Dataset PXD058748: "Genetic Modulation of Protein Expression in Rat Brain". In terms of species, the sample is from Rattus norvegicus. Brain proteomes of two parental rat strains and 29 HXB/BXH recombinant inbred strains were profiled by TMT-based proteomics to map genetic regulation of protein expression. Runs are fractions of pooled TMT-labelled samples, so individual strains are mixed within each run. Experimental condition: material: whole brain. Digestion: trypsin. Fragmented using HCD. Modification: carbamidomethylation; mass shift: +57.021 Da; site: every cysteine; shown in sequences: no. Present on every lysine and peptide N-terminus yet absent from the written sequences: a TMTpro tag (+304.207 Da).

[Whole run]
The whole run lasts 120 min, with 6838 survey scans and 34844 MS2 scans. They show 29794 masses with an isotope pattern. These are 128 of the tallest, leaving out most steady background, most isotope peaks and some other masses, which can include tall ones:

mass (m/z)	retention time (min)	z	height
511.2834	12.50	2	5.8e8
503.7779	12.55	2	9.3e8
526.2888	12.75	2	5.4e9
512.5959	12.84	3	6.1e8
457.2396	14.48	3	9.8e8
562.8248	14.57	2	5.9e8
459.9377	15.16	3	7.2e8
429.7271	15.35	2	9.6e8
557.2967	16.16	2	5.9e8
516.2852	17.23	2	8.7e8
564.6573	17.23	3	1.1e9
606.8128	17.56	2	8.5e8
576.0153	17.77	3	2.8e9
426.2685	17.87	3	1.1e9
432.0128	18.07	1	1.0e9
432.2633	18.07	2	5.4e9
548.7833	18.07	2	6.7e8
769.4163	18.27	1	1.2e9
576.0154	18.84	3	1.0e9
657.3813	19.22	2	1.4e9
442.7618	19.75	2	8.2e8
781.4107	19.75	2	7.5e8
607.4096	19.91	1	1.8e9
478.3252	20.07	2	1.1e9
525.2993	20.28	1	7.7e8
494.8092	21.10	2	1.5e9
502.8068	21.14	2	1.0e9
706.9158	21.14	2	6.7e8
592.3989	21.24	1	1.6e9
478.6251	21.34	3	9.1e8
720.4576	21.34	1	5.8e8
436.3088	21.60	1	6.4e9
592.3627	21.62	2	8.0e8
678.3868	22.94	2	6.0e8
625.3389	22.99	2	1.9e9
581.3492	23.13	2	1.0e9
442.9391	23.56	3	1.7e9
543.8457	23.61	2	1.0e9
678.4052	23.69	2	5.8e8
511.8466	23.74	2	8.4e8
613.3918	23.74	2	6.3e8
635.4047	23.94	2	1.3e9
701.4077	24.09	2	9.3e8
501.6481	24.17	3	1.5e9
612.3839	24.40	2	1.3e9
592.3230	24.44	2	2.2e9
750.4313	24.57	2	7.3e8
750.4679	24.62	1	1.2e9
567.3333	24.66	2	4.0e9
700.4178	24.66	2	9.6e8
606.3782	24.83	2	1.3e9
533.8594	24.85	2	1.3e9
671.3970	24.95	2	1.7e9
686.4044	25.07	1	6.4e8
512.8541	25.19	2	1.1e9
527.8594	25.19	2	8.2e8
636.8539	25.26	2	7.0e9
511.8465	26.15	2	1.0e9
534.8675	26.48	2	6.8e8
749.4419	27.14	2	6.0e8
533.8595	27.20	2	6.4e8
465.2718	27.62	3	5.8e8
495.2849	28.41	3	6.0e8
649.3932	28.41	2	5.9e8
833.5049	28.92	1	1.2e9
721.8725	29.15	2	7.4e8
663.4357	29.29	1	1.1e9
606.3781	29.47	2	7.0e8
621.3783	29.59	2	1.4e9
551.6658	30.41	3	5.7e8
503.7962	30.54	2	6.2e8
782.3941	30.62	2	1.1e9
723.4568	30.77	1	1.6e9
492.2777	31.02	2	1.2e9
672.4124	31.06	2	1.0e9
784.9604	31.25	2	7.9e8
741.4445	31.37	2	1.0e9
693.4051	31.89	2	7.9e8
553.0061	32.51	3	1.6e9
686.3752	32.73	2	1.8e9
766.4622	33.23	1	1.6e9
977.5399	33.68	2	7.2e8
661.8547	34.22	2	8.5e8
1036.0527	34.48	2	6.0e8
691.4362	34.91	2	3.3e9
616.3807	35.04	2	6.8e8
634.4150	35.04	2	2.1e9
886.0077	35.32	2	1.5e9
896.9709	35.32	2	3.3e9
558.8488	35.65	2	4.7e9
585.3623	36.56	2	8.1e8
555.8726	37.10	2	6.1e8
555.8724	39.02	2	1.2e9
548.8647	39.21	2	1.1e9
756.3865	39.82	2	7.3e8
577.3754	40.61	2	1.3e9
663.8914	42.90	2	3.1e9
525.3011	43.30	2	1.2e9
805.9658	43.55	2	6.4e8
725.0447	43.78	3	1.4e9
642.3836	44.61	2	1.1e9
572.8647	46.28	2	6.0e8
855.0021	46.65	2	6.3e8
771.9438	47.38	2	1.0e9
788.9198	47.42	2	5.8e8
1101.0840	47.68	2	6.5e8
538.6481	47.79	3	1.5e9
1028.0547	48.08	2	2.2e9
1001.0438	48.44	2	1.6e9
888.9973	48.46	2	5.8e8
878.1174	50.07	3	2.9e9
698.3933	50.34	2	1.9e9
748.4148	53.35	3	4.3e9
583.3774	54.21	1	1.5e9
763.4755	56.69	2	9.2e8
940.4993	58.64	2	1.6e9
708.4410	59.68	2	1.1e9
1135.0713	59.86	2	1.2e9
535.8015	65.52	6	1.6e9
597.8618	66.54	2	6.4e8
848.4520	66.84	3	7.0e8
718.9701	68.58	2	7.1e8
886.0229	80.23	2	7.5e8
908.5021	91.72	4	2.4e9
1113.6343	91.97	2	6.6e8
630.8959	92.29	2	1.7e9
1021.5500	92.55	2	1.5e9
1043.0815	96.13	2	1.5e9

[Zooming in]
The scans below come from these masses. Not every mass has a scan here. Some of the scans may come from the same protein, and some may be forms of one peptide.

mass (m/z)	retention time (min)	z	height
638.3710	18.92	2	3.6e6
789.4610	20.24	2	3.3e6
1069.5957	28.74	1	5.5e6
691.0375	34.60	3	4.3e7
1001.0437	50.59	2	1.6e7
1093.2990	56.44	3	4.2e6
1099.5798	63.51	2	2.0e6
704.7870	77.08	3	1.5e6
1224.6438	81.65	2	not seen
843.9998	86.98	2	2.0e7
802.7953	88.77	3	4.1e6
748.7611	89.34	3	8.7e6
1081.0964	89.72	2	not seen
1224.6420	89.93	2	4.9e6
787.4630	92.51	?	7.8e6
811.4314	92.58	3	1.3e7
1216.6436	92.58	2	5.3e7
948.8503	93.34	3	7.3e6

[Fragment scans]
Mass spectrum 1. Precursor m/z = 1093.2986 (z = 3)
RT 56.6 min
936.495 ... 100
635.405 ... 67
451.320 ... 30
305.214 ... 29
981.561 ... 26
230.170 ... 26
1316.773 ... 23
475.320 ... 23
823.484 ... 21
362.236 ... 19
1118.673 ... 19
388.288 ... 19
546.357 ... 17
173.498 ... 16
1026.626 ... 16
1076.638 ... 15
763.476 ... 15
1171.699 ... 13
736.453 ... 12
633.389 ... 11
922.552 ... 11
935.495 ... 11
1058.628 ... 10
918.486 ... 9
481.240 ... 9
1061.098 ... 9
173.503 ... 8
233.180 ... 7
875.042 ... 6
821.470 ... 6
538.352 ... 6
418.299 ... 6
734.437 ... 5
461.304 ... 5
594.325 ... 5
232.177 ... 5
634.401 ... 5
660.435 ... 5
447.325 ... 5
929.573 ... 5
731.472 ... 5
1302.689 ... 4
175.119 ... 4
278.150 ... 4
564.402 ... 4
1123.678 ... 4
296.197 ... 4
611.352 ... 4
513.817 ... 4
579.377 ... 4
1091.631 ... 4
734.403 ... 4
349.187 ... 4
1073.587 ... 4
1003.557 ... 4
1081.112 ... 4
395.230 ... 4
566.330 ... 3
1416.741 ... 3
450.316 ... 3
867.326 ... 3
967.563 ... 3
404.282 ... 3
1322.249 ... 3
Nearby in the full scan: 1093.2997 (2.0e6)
Proposed sequence: GIASTSDPPTANIKPTPVVSTPSK - secure, 99%
Source protein: Nucleoprotein TPR (Tpr, F1MA98)
Peaks accounted for:
451.320 → y1+
538.352 → y2+
635.405 → y3+
736.453 → y4+
823.484 → y5+
922.552 → y6+
1118.673 → y8+
1316.773 → y10+
875.042 → y11++
1171.699 → y17++
362.236 → b1+
475.320 → b2+
546.357 → b3+
633.389 → b4+
734.437 → b5+
821.470 → b6+
936.495 → b7+
1302.689 → b11+
1416.741 → b12+
981.561 → b14++
1322.249 → b21++
918.486 → b7-H2O+
447.325 → a2+
296.197 → internal PVV
395.230 → internal PTPV
481.240 → internal PPTAN
594.325 → internal PPTANI
660.435 → internal NIK
731.472 → internal ANIK
929.573 → internal PTANIK
305.214 → tag ion

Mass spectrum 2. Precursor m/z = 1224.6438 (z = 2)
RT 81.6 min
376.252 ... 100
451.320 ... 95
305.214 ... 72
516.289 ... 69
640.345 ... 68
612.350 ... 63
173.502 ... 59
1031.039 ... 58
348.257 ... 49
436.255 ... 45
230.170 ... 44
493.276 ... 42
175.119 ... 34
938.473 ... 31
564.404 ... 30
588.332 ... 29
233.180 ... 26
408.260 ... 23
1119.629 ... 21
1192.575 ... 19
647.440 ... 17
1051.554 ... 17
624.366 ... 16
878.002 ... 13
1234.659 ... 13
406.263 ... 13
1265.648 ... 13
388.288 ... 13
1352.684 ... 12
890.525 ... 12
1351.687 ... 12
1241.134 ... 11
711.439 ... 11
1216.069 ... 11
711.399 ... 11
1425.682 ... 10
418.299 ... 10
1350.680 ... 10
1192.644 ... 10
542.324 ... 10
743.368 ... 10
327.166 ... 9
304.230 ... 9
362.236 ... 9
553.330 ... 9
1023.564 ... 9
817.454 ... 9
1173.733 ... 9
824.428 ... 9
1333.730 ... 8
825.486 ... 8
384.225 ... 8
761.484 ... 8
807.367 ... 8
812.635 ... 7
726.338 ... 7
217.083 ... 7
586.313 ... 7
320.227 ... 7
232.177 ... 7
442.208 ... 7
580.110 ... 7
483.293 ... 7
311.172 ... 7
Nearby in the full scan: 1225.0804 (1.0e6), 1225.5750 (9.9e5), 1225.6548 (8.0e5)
Proposed sequence: MGFPSNIVDSAAENM[Oxidation]IK - secure, 99%
Source protein: Succinate--CoA ligase [ADP-forming] subunit beta, mitochondrial (Sucla2, A0A8I6A1U8)
Peaks accounted for:
451.320 → y1+
564.404 → y2+
711.439 → y3+
825.486 → y4+
436.255 → b1+
493.276 → b2+
640.345 → b3+
824.428 → b5+
938.473 → b6+
1051.554 → b7+
1265.648 → b9+
1352.684 → b10+
647.440 → y3-CH4SO+
761.484 → y4-CH4SO+
890.525 → y5-CH4SO+
1119.629 → y8-CH4SO+
1234.659 → y9-CH4SO+
1333.730 → y10-CH4SO+
408.260 → a1+
612.350 → a3+
1023.564 → a7+
1192.644 → p-CH4SO++
305.214 → tag ion

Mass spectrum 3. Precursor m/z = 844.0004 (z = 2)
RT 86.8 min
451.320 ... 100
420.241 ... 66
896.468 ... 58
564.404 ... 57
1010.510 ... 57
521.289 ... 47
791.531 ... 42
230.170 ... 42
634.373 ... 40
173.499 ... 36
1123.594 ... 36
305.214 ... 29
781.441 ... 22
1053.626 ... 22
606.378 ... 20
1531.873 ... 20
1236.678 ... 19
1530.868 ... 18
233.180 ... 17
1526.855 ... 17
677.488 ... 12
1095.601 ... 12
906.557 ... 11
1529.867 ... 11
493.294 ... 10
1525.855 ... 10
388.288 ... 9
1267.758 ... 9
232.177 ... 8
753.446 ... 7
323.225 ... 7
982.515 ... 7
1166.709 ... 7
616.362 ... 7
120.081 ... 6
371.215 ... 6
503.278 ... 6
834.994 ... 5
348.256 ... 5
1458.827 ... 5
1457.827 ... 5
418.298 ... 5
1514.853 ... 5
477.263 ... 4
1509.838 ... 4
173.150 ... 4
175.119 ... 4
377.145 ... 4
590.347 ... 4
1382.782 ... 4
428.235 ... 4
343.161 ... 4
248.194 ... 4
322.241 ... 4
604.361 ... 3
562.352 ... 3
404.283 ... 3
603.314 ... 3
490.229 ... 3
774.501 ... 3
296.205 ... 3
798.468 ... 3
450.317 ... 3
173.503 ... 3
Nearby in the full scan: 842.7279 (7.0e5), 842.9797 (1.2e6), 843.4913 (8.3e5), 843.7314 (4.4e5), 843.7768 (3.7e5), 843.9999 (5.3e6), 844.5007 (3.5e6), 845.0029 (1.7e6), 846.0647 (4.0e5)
Proposed sequence: DTIFDNILK - secure, 99%
Source protein: Guanine nucleotide-binding protein subunit alpha-12 (Gna12, Q63210)
Peaks accounted for:
451.320 → y1+
564.404 → y2+
677.488 → y3+
791.531 → y4+
906.557 → y5+
1053.626 → y6+
1166.709 → y7+
1267.758 → y8+
420.241 → b1+
521.289 → b2+
634.373 → b3+
781.441 → b4+
896.468 → b5+
1010.510 → b6+
1123.594 → b7+
1236.678 → b8+
774.501 → y4-NH3+
503.278 → b2-H2O+
616.362 → b3-H2O+
493.294 → a2+
606.378 → a3+
753.446 → a4+
982.515 → a6+
1095.601 → a7+
834.994 → p-H2O++
343.161 → internal DNI
377.145 → internal FDN
490.229 → internal IFDN
120.081 → immonium F
305.214 → tag ion

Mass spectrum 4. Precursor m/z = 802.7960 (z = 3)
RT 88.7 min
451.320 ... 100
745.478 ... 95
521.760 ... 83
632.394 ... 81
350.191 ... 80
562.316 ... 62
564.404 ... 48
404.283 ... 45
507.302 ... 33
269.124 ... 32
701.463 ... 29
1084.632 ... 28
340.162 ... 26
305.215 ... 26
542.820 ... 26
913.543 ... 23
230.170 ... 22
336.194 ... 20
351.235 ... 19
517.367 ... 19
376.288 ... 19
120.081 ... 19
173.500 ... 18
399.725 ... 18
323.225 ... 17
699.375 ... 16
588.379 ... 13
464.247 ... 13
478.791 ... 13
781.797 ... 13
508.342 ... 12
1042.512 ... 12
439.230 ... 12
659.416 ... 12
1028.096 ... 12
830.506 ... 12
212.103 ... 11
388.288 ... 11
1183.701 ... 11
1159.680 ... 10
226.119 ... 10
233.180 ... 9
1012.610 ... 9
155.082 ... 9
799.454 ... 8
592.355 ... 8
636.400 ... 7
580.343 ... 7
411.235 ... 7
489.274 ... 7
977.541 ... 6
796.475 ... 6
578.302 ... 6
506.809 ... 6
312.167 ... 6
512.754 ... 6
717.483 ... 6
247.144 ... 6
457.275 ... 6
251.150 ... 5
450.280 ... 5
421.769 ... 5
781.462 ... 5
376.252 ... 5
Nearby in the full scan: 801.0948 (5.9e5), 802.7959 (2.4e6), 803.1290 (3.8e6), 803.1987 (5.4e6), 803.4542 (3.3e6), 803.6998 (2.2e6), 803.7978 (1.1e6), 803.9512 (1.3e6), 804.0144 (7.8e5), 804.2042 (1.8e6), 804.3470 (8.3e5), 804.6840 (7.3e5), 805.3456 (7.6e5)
Proposed sequence: VIDLPGGGAVFVM[Oxidation]EHLK - secure, 99%
Source protein: protein-ribulosamine 3-kinase (Fn3k, D3ZZU8)
Peaks accounted for:
451.320 → y1+
564.404 → y2+
701.463 → y3+
351.235 → y3++
830.506 → y4+
977.541 → y5+
489.274 → y5++
404.283 → b1+
517.367 → b2+
632.394 → b3+
745.478 → b4+
1084.632 → b9+
1183.701 → b10+
913.543 → y5-CH4SO+
457.275 → y5-CH4SO++
1012.610 → y6-CH4SO+
1159.680 → y7-CH4SO+
376.288 → a1+
717.483 → a4+
781.462 → p-CH4SO+++
155.082 → internal PG
212.103 → internal PGG
247.144 → internal VF
251.150 → internal HL
269.124 → internal PGGG
340.162 → internal PGGGA
439.230 → internal PGGGAV
120.081 → immonium F
305.215 → tag ion
781.797 → p-CH4SO+++ isotope

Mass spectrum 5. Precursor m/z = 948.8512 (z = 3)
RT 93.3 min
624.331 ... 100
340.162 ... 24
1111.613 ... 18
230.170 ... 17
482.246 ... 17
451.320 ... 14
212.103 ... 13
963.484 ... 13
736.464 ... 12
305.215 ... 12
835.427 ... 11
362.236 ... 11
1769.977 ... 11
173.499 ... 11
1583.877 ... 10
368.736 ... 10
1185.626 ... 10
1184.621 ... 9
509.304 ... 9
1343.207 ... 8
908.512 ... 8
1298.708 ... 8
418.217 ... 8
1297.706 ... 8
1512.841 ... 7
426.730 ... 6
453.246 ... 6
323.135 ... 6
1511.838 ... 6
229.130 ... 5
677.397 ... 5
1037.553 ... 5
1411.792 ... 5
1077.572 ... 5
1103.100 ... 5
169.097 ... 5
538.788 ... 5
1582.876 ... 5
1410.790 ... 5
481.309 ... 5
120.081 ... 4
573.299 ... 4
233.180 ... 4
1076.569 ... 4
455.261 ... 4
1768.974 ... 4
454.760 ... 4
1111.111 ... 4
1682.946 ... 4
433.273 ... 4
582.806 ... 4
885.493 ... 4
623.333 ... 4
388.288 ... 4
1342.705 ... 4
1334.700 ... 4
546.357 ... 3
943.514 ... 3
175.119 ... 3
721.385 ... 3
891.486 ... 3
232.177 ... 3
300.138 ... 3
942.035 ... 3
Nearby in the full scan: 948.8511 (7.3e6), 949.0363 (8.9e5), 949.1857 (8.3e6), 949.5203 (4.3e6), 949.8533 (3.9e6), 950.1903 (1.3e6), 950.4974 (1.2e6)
Proposed sequence: GFDPNQISVATLLFEGDREK - secure, 99%
Source protein: Alkyldihydroxyacetonephosphate synthase, peroxisomal (Agps, Q9EQR2)
Peaks accounted for:
451.320 → y1+
736.464 → y3+
368.736 → y3++
908.512 → y5+
454.760 → y5++
1037.553 → y6+
1184.621 → y7+
1297.706 → y8+
1410.790 → y9+
1511.838 → y10+
1582.876 → y11+
1768.974 → y13+
1111.111 → y17++
362.236 → b1+
509.304 → b2+
624.331 → b3+
721.385 → b4+
835.427 → b5+
963.484 → b6+
1076.569 → b7+
891.486 → y5-NH3+
481.309 → a2+
212.103 → internal PN
340.162 → internal PNQ
453.246 → internal PNQI
120.081 → immonium F
305.215 → tag ion
455.261 → y5++ isotope
1077.572 → b7+ isotope
1185.626 → y7+ isotope
1298.708 → y8+ isotope
1411.792 → y9+ isotope
1512.841 → y10+ isotope

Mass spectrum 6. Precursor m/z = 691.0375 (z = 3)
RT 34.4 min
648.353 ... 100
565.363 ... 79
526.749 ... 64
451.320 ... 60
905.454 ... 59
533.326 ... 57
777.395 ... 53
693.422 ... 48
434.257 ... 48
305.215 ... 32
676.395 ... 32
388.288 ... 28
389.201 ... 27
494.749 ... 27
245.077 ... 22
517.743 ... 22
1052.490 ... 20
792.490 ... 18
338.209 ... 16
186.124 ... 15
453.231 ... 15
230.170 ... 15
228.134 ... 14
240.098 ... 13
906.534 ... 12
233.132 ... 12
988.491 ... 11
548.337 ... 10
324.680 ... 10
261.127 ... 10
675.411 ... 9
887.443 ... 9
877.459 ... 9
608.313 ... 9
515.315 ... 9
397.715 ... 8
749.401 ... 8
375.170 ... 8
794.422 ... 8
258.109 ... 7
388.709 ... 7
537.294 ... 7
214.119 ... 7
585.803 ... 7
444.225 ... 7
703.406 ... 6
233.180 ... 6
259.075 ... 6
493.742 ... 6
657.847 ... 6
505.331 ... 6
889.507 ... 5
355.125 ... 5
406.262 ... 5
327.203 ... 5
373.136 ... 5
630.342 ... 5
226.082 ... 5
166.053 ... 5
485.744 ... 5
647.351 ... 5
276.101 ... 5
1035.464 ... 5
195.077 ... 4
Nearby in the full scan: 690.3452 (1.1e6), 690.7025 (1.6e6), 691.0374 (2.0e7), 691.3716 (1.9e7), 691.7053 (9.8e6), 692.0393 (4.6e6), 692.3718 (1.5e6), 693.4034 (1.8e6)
Proposed sequence: EVDEQM[Oxidation]LNVQNK - secure, 99%
Source protein: Tubulin beta-5 chain (Tubb5, P69897) (or a close relative)
Peaks accounted for:
451.320 → y1+
565.363 → y2+
693.422 → y3+
792.490 → y4+
906.534 → y5+
434.257 → b1+
533.326 → b2+
648.353 → b3+
777.395 → b4+
905.454 → b5+
1052.490 → b6+
548.337 → y2-NH3+
675.411 → y3-H2O+
676.395 → y3-NH3+
889.507 → y5-NH3+
515.315 → b2-H2O+
630.342 → b3-H2O+
887.443 → b5-H2O+
988.491 → b6-CH4SO+
1035.464 → b6-NH3+
406.262 → a1+
505.331 → a2+
749.401 → a4+
877.459 → a5+
186.124 → internal NV-CO
214.119 → internal NV
228.134 → internal LN
233.132 → internal M[Oxidation]L-CO
240.098 → internal EQ-H2O
245.077 → internal DE
258.109 → internal EQ
261.127 → internal M[Oxidation]L
276.101 → internal QM[Oxidation]
327.203 → internal LNV
355.125 → internal DEQ-H2O
373.136 → internal DEQ
375.170 → internal M[Oxidation]LN
305.215 → tag ion

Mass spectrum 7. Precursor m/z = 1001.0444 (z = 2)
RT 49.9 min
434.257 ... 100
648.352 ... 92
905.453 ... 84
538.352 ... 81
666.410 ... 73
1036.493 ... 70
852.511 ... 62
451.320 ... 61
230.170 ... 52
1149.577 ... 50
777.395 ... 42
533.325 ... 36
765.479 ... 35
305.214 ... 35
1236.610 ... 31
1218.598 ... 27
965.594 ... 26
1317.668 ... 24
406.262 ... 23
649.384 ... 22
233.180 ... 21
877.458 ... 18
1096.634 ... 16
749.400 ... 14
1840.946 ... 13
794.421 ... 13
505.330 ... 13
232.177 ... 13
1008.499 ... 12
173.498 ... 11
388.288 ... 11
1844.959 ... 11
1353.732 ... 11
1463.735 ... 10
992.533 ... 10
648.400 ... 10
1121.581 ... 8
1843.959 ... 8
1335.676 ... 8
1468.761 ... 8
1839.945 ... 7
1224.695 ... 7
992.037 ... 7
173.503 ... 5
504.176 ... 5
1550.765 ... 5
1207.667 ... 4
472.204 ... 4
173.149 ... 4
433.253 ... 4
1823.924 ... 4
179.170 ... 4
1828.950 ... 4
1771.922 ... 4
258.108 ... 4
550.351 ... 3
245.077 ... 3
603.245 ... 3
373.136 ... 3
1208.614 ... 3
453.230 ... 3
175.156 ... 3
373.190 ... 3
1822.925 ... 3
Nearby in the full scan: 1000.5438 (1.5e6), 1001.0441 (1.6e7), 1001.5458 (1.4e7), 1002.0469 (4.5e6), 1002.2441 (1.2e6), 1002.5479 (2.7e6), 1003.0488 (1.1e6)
Proposed sequence: EVDEQMLSVQSK - secure, 99%
Source protein: a variant or close relative of Tubulin beta-5 chain (Tubb5, P69897)
Peaks accounted for:
451.320 → y1+
538.352 → y2+
666.410 → y3+
765.479 → y4+
852.511 → y5+
965.594 → y6+
1096.634 → y7+
1224.695 → y8+
1353.732 → y9+
1468.761 → y10+
434.257 → b1+
533.325 → b2+
648.352 → b3+
777.395 → b4+
905.453 → b5+
1036.493 → b6+
1149.577 → b7+
1236.610 → b8+
1335.676 → b9+
1463.735 → b10+
1550.765 → b11+
648.400 → y3-H2O+
649.384 → y3-NH3+
1207.667 → y8-NH3+
1218.598 → b8-H2O+
1317.668 → b9-H2O+
406.262 → a1+
505.330 → a2+
749.400 → a4+
877.458 → a5+
1008.499 → a6+
1121.581 → a7+
1208.614 → a8+
992.037 → p-H2O++
992.533 → p-NH3++
245.077 → internal DE
258.108 → internal EQ
373.136 → internal DEQ
373.190 → internal QML
472.204 → internal VDEQ
504.176 → internal DEQM
305.214 → tag ion

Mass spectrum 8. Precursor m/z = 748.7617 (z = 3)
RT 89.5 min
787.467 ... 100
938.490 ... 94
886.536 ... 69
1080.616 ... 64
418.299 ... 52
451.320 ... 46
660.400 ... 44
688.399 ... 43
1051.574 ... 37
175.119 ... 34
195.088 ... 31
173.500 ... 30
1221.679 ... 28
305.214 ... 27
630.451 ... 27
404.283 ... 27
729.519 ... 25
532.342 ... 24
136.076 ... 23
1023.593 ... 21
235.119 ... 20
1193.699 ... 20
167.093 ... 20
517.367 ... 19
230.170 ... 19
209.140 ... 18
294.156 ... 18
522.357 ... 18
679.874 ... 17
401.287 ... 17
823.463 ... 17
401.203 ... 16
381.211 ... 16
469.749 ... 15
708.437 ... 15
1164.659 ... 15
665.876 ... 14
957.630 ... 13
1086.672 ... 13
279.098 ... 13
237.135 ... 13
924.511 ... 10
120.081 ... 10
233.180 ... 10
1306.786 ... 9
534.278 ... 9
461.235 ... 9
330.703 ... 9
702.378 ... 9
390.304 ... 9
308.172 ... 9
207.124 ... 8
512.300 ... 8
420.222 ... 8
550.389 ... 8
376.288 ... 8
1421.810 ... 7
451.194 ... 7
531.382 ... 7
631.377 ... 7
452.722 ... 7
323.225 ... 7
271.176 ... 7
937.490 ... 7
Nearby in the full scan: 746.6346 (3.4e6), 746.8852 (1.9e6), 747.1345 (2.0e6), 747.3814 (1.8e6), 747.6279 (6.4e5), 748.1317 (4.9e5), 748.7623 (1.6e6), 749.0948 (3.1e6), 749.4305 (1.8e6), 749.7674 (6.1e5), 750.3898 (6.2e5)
Proposed sequence: LNQYDLLGHVVGTEIIR - secure, 99%
Source protein: Gamma-aminobutyric acid receptor subunit alpha-3 (Gabra3, P20236)
Peaks accounted for:
175.119 → y1+
401.287 → y3+
631.377 → y5+
688.399 → y6+
787.467 → y7+
886.536 → y8+
1023.593 → y9+
512.300 → y9++
1080.616 → y10+
1193.699 → y11+
1306.786 → y12+
1421.810 → y13+
418.299 → b1+
532.342 → b2+
660.400 → b3+
823.463 → b4+
938.490 → b5+
1051.574 → b6+
1164.659 → b7+
1221.679 → b8+
679.874 → b9++
271.176 → y2-NH3+
390.304 → a1+
167.093 → internal GH-CO
195.088 → internal GH
209.140 → internal HV-CO
237.135 → internal HV
279.098 → internal YD
294.156 → internal GHV
308.172 → internal LGH
401.203 → internal GTEI
136.076 → immonium Y
305.214 → tag ion

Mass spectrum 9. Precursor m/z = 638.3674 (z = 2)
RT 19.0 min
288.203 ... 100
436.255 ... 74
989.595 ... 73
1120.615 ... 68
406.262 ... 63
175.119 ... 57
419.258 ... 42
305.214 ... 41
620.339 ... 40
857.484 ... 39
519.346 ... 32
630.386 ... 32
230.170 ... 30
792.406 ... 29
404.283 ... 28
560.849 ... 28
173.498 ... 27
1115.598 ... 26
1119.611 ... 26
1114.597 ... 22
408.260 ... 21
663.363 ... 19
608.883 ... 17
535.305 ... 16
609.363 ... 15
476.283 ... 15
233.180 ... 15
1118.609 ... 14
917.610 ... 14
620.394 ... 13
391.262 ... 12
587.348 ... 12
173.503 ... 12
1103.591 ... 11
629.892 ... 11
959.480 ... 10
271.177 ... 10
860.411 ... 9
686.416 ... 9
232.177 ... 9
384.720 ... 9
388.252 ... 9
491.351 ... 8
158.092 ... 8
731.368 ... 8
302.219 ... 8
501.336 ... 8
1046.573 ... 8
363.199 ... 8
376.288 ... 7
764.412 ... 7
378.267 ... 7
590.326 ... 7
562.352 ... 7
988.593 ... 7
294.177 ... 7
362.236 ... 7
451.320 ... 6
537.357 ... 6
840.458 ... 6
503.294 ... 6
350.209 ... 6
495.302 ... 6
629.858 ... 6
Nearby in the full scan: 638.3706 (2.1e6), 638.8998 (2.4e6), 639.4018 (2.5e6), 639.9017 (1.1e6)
Proposed sequence: NPAVSGSAIR - probable, 90%
Source protein: Paternally-expressed gene 3 protein (Peg3, A0A8I5Y6D0)
Peaks accounted for:
175.119 → y1+
288.203 → y2+
503.294 → y5+
590.326 → y6+
857.484 → y9+
419.258 → b1+
587.348 → b3+
686.416 → b4+
158.092 → y1-NH3+
271.177 → y2-NH3+
840.458 → y9-NH3+
391.262 → a1+
629.858 → p-NH3++
305.214 → tag ion

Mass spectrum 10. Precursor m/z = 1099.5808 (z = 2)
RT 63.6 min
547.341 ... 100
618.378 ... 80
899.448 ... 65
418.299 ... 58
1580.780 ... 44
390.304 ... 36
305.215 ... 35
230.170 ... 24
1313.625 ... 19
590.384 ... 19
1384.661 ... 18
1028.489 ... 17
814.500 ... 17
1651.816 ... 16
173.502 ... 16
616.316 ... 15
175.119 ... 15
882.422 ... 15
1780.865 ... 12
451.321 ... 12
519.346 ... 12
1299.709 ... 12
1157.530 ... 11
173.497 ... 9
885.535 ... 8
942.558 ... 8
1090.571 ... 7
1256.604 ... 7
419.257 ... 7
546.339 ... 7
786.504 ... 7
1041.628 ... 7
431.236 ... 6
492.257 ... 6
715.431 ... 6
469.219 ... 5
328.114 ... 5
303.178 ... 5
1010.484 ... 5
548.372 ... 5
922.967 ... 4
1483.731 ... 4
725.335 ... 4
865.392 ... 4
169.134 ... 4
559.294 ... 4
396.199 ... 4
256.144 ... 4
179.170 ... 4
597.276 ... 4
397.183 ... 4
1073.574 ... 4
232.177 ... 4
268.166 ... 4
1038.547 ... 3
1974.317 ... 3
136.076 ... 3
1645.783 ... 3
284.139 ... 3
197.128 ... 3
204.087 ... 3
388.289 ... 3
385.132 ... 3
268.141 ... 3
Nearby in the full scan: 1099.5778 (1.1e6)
Proposed sequence: LEAPVAGVEEPWGQQQR - secure, 99%
Source protein: Protein HEXIM1 (Hexim1, Q5M9G1)
Peaks accounted for:
175.119 → y1+
303.178 → y2+
431.236 → y3+
559.294 → y4+
616.316 → y5+
899.448 → y7+
1028.489 → y8+
1157.530 → y9+
1256.604 → y10+
1313.625 → y11+
1384.661 → y12+
1483.731 → y13+
1580.780 → y14+
1651.816 → y15+
1780.865 → y16+
418.299 → b1+
547.341 → b2+
618.378 → b3+
715.431 → b4+
814.500 → b5+
885.535 → b6+
942.558 → b7+
1041.628 → b8+
1299.709 → b10+
882.422 → y7-NH3+
1010.484 → y8-H2O+
390.304 → a1+
519.346 → a2+
590.384 → a3+
786.504 → a5+
1090.571 → p-H2O++
169.134 → internal PV-CO
197.128 → internal PV
256.144 → internal PW-CO
268.166 → internal APV
284.139 → internal PW
469.219 → internal PWGQ
597.276 → internal PWGQQ
725.335 → internal PWGQQQ
305.215 → tag ion

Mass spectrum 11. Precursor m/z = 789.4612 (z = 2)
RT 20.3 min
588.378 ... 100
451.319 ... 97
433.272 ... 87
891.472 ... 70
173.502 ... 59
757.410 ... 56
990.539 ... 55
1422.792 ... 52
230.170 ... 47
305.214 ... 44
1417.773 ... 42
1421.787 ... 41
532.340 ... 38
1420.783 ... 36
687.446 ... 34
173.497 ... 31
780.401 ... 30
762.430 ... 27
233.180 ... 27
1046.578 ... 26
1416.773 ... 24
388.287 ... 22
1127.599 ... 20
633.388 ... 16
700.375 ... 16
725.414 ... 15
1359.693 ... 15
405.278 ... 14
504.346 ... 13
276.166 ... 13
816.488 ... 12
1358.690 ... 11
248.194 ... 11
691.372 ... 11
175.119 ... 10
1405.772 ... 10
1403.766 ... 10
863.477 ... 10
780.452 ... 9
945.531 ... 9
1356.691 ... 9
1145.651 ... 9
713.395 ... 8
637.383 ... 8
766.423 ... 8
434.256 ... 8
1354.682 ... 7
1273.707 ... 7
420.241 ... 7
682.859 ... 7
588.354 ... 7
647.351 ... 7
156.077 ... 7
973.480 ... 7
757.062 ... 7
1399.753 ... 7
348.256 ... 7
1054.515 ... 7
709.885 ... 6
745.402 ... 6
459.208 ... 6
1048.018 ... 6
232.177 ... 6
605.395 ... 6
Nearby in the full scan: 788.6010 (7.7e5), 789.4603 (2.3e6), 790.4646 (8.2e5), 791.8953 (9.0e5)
Proposed sequence: QVTEEVHK - secure, 99%
Source protein: Nucleoprotein TPR (Tpr, F1MA98)
Peaks accounted for:
451.319 → y1+
588.378 → y2+
687.446 → y3+
816.488 → y4+
945.531 → y5+
1046.578 → y6+
1145.651 → y7+
433.272 → b1+
532.340 → b2+
633.388 → b3+
762.430 → b4+
891.472 → b5+
990.539 → b6+
1127.599 → b7+
745.402 → b4-NH3+
405.278 → a1+
504.346 → a2+
605.395 → a3+
863.477 → a5+
780.452 → p-H2O++
459.208 → internal VTEE
305.214 → tag ion

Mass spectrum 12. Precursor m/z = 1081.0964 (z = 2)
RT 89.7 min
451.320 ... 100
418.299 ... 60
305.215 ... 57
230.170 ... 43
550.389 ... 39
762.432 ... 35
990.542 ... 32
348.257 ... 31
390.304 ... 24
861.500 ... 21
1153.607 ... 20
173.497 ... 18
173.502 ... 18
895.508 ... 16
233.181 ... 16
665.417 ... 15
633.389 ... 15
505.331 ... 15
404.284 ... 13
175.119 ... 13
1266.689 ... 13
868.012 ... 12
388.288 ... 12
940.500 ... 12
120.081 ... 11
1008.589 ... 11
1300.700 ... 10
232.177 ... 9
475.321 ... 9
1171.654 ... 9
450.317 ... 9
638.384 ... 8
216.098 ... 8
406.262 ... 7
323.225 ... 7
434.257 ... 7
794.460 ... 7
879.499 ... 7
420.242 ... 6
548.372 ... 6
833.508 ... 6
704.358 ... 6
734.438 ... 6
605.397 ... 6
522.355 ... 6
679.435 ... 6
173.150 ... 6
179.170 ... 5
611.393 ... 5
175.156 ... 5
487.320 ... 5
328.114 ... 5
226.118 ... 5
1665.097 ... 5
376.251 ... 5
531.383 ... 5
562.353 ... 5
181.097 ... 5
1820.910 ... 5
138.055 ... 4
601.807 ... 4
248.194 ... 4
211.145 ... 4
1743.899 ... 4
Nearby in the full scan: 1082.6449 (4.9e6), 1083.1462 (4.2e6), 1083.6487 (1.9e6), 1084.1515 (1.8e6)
Proposed sequence: LSQEVEYLTEDVK - secure, 99%
Source protein: Nucleoprotein TPR (Tpr, F1MA98)
Peaks accounted for:
451.320 → y1+
550.389 → y2+
665.417 → y3+
794.460 → y4+
895.508 → y5+
1008.589 → y6+
1171.654 → y7+
1300.700 → y8+
1743.899 → y12+
418.299 → b1+
505.331 → b2+
633.389 → b3+
762.432 → b4+
861.500 → b5+
990.542 → b6+
1153.607 → b7+
1266.689 → b8+
487.320 → b2-H2O+
390.304 → a1+
605.397 → a3+
734.438 → a4+
833.508 → a5+
216.098 → internal SQ
305.215 → tag ion

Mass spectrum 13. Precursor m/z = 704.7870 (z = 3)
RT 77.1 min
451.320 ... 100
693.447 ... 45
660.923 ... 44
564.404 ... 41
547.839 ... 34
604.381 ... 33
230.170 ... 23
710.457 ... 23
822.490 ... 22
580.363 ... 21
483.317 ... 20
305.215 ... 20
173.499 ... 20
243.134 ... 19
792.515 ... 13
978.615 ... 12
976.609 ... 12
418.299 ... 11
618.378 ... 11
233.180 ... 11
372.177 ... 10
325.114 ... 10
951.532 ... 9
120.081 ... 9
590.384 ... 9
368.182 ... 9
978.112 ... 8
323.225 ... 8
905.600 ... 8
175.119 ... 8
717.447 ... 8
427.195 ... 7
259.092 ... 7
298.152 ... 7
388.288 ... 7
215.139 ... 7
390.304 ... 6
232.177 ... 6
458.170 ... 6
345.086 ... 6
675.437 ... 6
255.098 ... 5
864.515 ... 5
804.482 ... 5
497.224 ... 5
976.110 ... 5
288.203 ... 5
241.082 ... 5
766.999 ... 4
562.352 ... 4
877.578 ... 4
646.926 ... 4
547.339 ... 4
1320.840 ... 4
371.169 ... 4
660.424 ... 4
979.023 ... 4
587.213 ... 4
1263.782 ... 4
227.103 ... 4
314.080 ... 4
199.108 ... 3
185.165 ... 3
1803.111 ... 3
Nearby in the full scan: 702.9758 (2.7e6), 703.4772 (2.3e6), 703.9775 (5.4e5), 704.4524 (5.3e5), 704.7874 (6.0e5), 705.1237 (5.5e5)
Proposed sequence: LKDEILVIEK - secure, 99%
Source protein: Sorting nexin 25 (Snx25, A0A8I5ZS17)
Peaks accounted for:
451.320 → y1+
580.363 → y2+
693.447 → y3+
792.515 → y4+
905.600 → y5+
418.299 → b1+
483.317 → b3++
547.839 → b4++
604.381 → b5++
1320.840 → b6+
660.923 → b6++
710.457 → b7++
766.999 → b8++
562.352 → y2-H2O+
675.437 → y3-H2O+
390.304 → a1+
215.139 → internal EI-CO
243.134 → internal EI
305.215 → tag ion

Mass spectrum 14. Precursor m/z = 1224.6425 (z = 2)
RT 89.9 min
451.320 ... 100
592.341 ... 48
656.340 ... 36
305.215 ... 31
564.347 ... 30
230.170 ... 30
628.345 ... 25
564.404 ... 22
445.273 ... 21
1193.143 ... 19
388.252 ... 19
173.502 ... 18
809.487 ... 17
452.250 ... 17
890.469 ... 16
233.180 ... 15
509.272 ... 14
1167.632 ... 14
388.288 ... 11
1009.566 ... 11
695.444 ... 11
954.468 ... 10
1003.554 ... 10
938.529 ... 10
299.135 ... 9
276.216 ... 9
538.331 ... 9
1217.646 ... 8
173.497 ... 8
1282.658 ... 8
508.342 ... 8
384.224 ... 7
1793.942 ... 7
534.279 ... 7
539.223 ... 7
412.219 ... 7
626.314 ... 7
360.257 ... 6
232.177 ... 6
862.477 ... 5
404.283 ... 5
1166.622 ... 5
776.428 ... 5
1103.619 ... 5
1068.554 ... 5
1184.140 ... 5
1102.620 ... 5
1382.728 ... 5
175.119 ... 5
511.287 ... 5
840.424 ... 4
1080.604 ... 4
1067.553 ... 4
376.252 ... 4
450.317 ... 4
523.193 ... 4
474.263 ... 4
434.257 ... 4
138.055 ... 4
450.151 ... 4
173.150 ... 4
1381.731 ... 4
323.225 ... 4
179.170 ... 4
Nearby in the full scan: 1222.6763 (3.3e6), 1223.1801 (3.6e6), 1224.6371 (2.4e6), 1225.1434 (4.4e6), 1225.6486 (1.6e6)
Proposed sequence: M[Oxidation]GFPSNIVDSAAENMIK - secure, 99%
Source protein: Succinate--CoA ligase [ADP-forming] subunit beta, mitochondrial (Sucla2, A0A8I6A1U8)
Peaks accounted for:
451.320 → y1+
564.404 → y2+
695.444 → y3+
809.487 → y4+
938.529 → y5+
1009.566 → y6+
1080.604 → y7+
1167.632 → y8+
1282.658 → y9+
1381.731 → y10+
452.250 → b1+
509.272 → b2+
656.340 → b3+
840.424 → b5+
954.468 → b6+
1067.553 → b7+
1166.622 → b8+
445.273 → b2-CH4SO+
592.341 → b3-CH4SO+
776.428 → b5-CH4SO+
890.469 → b6-CH4SO+
1003.554 → b7-CH4SO+
1102.620 → b8-CH4SO+
1217.646 → b9-CH4SO+
628.345 → a3+
299.135 → internal PSN
412.219 → internal PSNI
511.287 → internal PSNIV
626.314 → internal PSNIVD
305.215 → tag ion
1068.554 → b7+ isotope
1103.619 → b8-CH4SO+ isotope
1382.728 → y10+ isotope

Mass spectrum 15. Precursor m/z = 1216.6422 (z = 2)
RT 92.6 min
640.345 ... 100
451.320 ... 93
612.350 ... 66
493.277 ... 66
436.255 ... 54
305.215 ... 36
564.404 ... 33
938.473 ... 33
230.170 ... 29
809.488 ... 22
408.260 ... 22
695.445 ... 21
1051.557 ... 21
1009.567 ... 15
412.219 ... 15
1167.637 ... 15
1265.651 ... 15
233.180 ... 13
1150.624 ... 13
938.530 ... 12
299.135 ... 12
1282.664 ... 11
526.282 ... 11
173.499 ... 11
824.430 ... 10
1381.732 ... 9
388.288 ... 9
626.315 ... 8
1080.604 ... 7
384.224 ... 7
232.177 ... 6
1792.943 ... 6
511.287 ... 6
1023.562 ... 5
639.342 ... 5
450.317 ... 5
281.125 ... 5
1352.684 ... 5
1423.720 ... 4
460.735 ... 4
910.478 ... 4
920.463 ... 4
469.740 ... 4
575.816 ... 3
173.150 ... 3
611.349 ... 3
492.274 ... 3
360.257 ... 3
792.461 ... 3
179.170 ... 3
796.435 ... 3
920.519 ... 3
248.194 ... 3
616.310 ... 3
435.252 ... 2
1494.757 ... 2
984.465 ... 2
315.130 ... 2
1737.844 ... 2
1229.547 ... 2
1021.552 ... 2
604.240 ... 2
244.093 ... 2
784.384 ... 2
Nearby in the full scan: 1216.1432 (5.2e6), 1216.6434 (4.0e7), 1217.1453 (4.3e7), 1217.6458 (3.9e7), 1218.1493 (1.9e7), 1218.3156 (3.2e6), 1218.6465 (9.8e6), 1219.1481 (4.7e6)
Relative to scan 14, this peptide measures about 16.00 Da lighter. Shared peaks include scan 14's y3+, y4+, y5+, y6+, y7+, y8+, y9+ and y10+. Shifted by that mass: that scan's b1+ to 436.255, b2+ to 493.277, b3+ to 640.345, b5+ to 824.430, b6+ to 938.473.
Proposed sequence: MGFPSNIVDSAAENMIK - secure, 99%
Source protein: Succinate--CoA ligase [ADP-forming] subunit beta, mitochondrial (Sucla2, A0A8I6A1U8)
Peaks accounted for:
451.320 → y1+
564.404 → y2+
695.445 → y3+
809.488 → y4+
938.530 → y5+
1009.567 → y6+
1080.604 → y7+
1167.637 → y8+
1282.664 → y9+
1381.732 → y10+
1792.943 → y14+
436.255 → b1+
493.277 → b2+
640.345 → b3+
824.430 → b5+
938.473 → b6+
1051.557 → b7+
1150.624 → b8+
1265.651 → b9+
1352.684 → b10+
1423.720 → b11+
1494.757 → b12+
1737.844 → b14+
792.461 → y4-NH3+
920.519 → y5-H2O+
920.463 → b6-H2O+
408.260 → a1+
612.350 → a3+
796.435 → a5+
910.478 → a6+
1023.562 → a7+
244.093 → internal EN
281.125 → internal PSN-H2O
299.135 → internal PSN
315.130 → internal AEN
412.219 → internal PSNI
511.287 → internal PSNIV
626.315 → internal PSNIVD
305.215 → tag ion

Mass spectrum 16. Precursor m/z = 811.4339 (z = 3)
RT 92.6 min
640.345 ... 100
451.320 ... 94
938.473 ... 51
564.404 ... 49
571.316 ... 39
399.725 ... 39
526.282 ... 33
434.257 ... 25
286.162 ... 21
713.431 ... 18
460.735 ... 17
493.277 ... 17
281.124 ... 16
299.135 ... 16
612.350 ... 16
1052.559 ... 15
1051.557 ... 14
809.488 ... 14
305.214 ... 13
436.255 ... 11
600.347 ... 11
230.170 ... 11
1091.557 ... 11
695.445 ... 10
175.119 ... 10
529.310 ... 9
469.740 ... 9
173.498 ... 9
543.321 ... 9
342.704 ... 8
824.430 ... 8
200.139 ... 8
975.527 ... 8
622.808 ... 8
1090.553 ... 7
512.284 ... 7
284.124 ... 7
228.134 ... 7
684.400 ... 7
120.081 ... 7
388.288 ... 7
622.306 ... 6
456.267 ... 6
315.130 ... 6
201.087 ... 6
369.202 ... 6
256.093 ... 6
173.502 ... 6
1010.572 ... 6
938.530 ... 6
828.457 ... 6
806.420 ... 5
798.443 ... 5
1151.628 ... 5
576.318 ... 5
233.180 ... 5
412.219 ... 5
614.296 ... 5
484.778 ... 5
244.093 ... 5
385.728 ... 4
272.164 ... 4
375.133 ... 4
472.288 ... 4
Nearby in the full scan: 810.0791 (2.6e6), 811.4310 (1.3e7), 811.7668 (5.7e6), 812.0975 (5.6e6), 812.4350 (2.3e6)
Same neutral mass as scan 15, in a different charge state and at about the same time. Shared peaks include that scan's b5+, b6+, b7+, y1+, y2+, y3+, y4+ and y5+.
Proposed sequence: MGFPSNIVDSAAENMIK - secure, 99%
Source protein: Succinate--CoA ligase [ADP-forming] subunit beta, mitochondrial (Sucla2, A0A8I6A1U8)
Peaks accounted for:
451.320 → y1+
564.404 → y2+
695.445 → y3+
809.488 → y4+
938.530 → y5+
436.255 → b1+
493.277 → b2+
640.345 → b3+
824.430 → b5+
938.473 → b6+
1051.557 → b7+
806.420 → b5-H2O+
612.350 → a3+
200.139 → internal NI-CO
201.087 → internal AE
228.134 → internal NI
244.093 → internal EN
281.124 → internal PSN-H2O
299.135 → internal PSN
315.130 → internal AEN
375.133 → internal ENM
412.219 → internal PSNI
120.081 → immonium F
305.214 → tag ion
1052.559 → b7+ isotope
Likely co-fragmented peptide: EHINLGCDVDFDIAGPSIR [z=3] - y1+ 175.119, y4+ 472.288, y5+ 529.310, b2+ 571.316, y6+ 600.347, b3+ 684.400, y7+ 713.431, b4+ 798.443, y8+ 828.457, y9+ 975.527, y10+ 1090.553

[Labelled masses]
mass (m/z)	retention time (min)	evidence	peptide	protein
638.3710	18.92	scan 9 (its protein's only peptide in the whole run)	NPAVSGSAIR	Peg3 (rests on one peptide)
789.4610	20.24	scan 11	QVTEEVHK	Tpr
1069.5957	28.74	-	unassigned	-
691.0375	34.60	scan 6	EVDEQM[Oxidation]LNVQNK	Tubb5 (or a close relative)
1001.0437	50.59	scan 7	EVDEQMLSVQSK	a variant or close relative of Tubb5
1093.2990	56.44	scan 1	GIASTSDPPTANIKPTPVVSTPSK	Tpr
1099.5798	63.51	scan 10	LEAPVAGVEEPWGQQQR	Hexim1
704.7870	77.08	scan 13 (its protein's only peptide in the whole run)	LKDEILVIEK	Snx25 (rests on one peptide)
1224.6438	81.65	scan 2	MGFPSNIVDSAAENM[Oxidation]IK	Sucla2
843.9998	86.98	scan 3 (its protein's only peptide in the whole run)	DTIFDNILK	Gna12 (rests on one peptide)
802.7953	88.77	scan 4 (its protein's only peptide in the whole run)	VIDLPGGGAVFVM[Oxidation]EHLK	Fn3k (rests on one peptide)
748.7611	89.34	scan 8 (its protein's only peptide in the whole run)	LNQYDLLGHVVGTEIIR	Gabra3 (rests on one peptide)
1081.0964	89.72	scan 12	LSQEVEYLTEDVK	Tpr
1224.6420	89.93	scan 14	M[Oxidation]GFPSNIVDSAAENMIK	Sucla2
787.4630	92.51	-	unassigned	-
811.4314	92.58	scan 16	MGFPSNIVDSAAENMIK	Sucla2
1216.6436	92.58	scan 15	MGFPSNIVDSAAENMIK	Sucla2
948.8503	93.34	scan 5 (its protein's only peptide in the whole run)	GFDPNQISVATLLFEGDREK	Agps (rests on one peptide)

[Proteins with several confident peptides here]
- Scans 1, 11 and 12: 3 peptides of Nucleoprotein TPR (Tpr, F1MA98). These scans cover residues 134-146, 981-988 and 1656-1679 of its 2360 residues.
- Scans 6 and 7: 2 peptides of Tubulin beta-5 chain (Tubb5, P69897) or of its close relatives.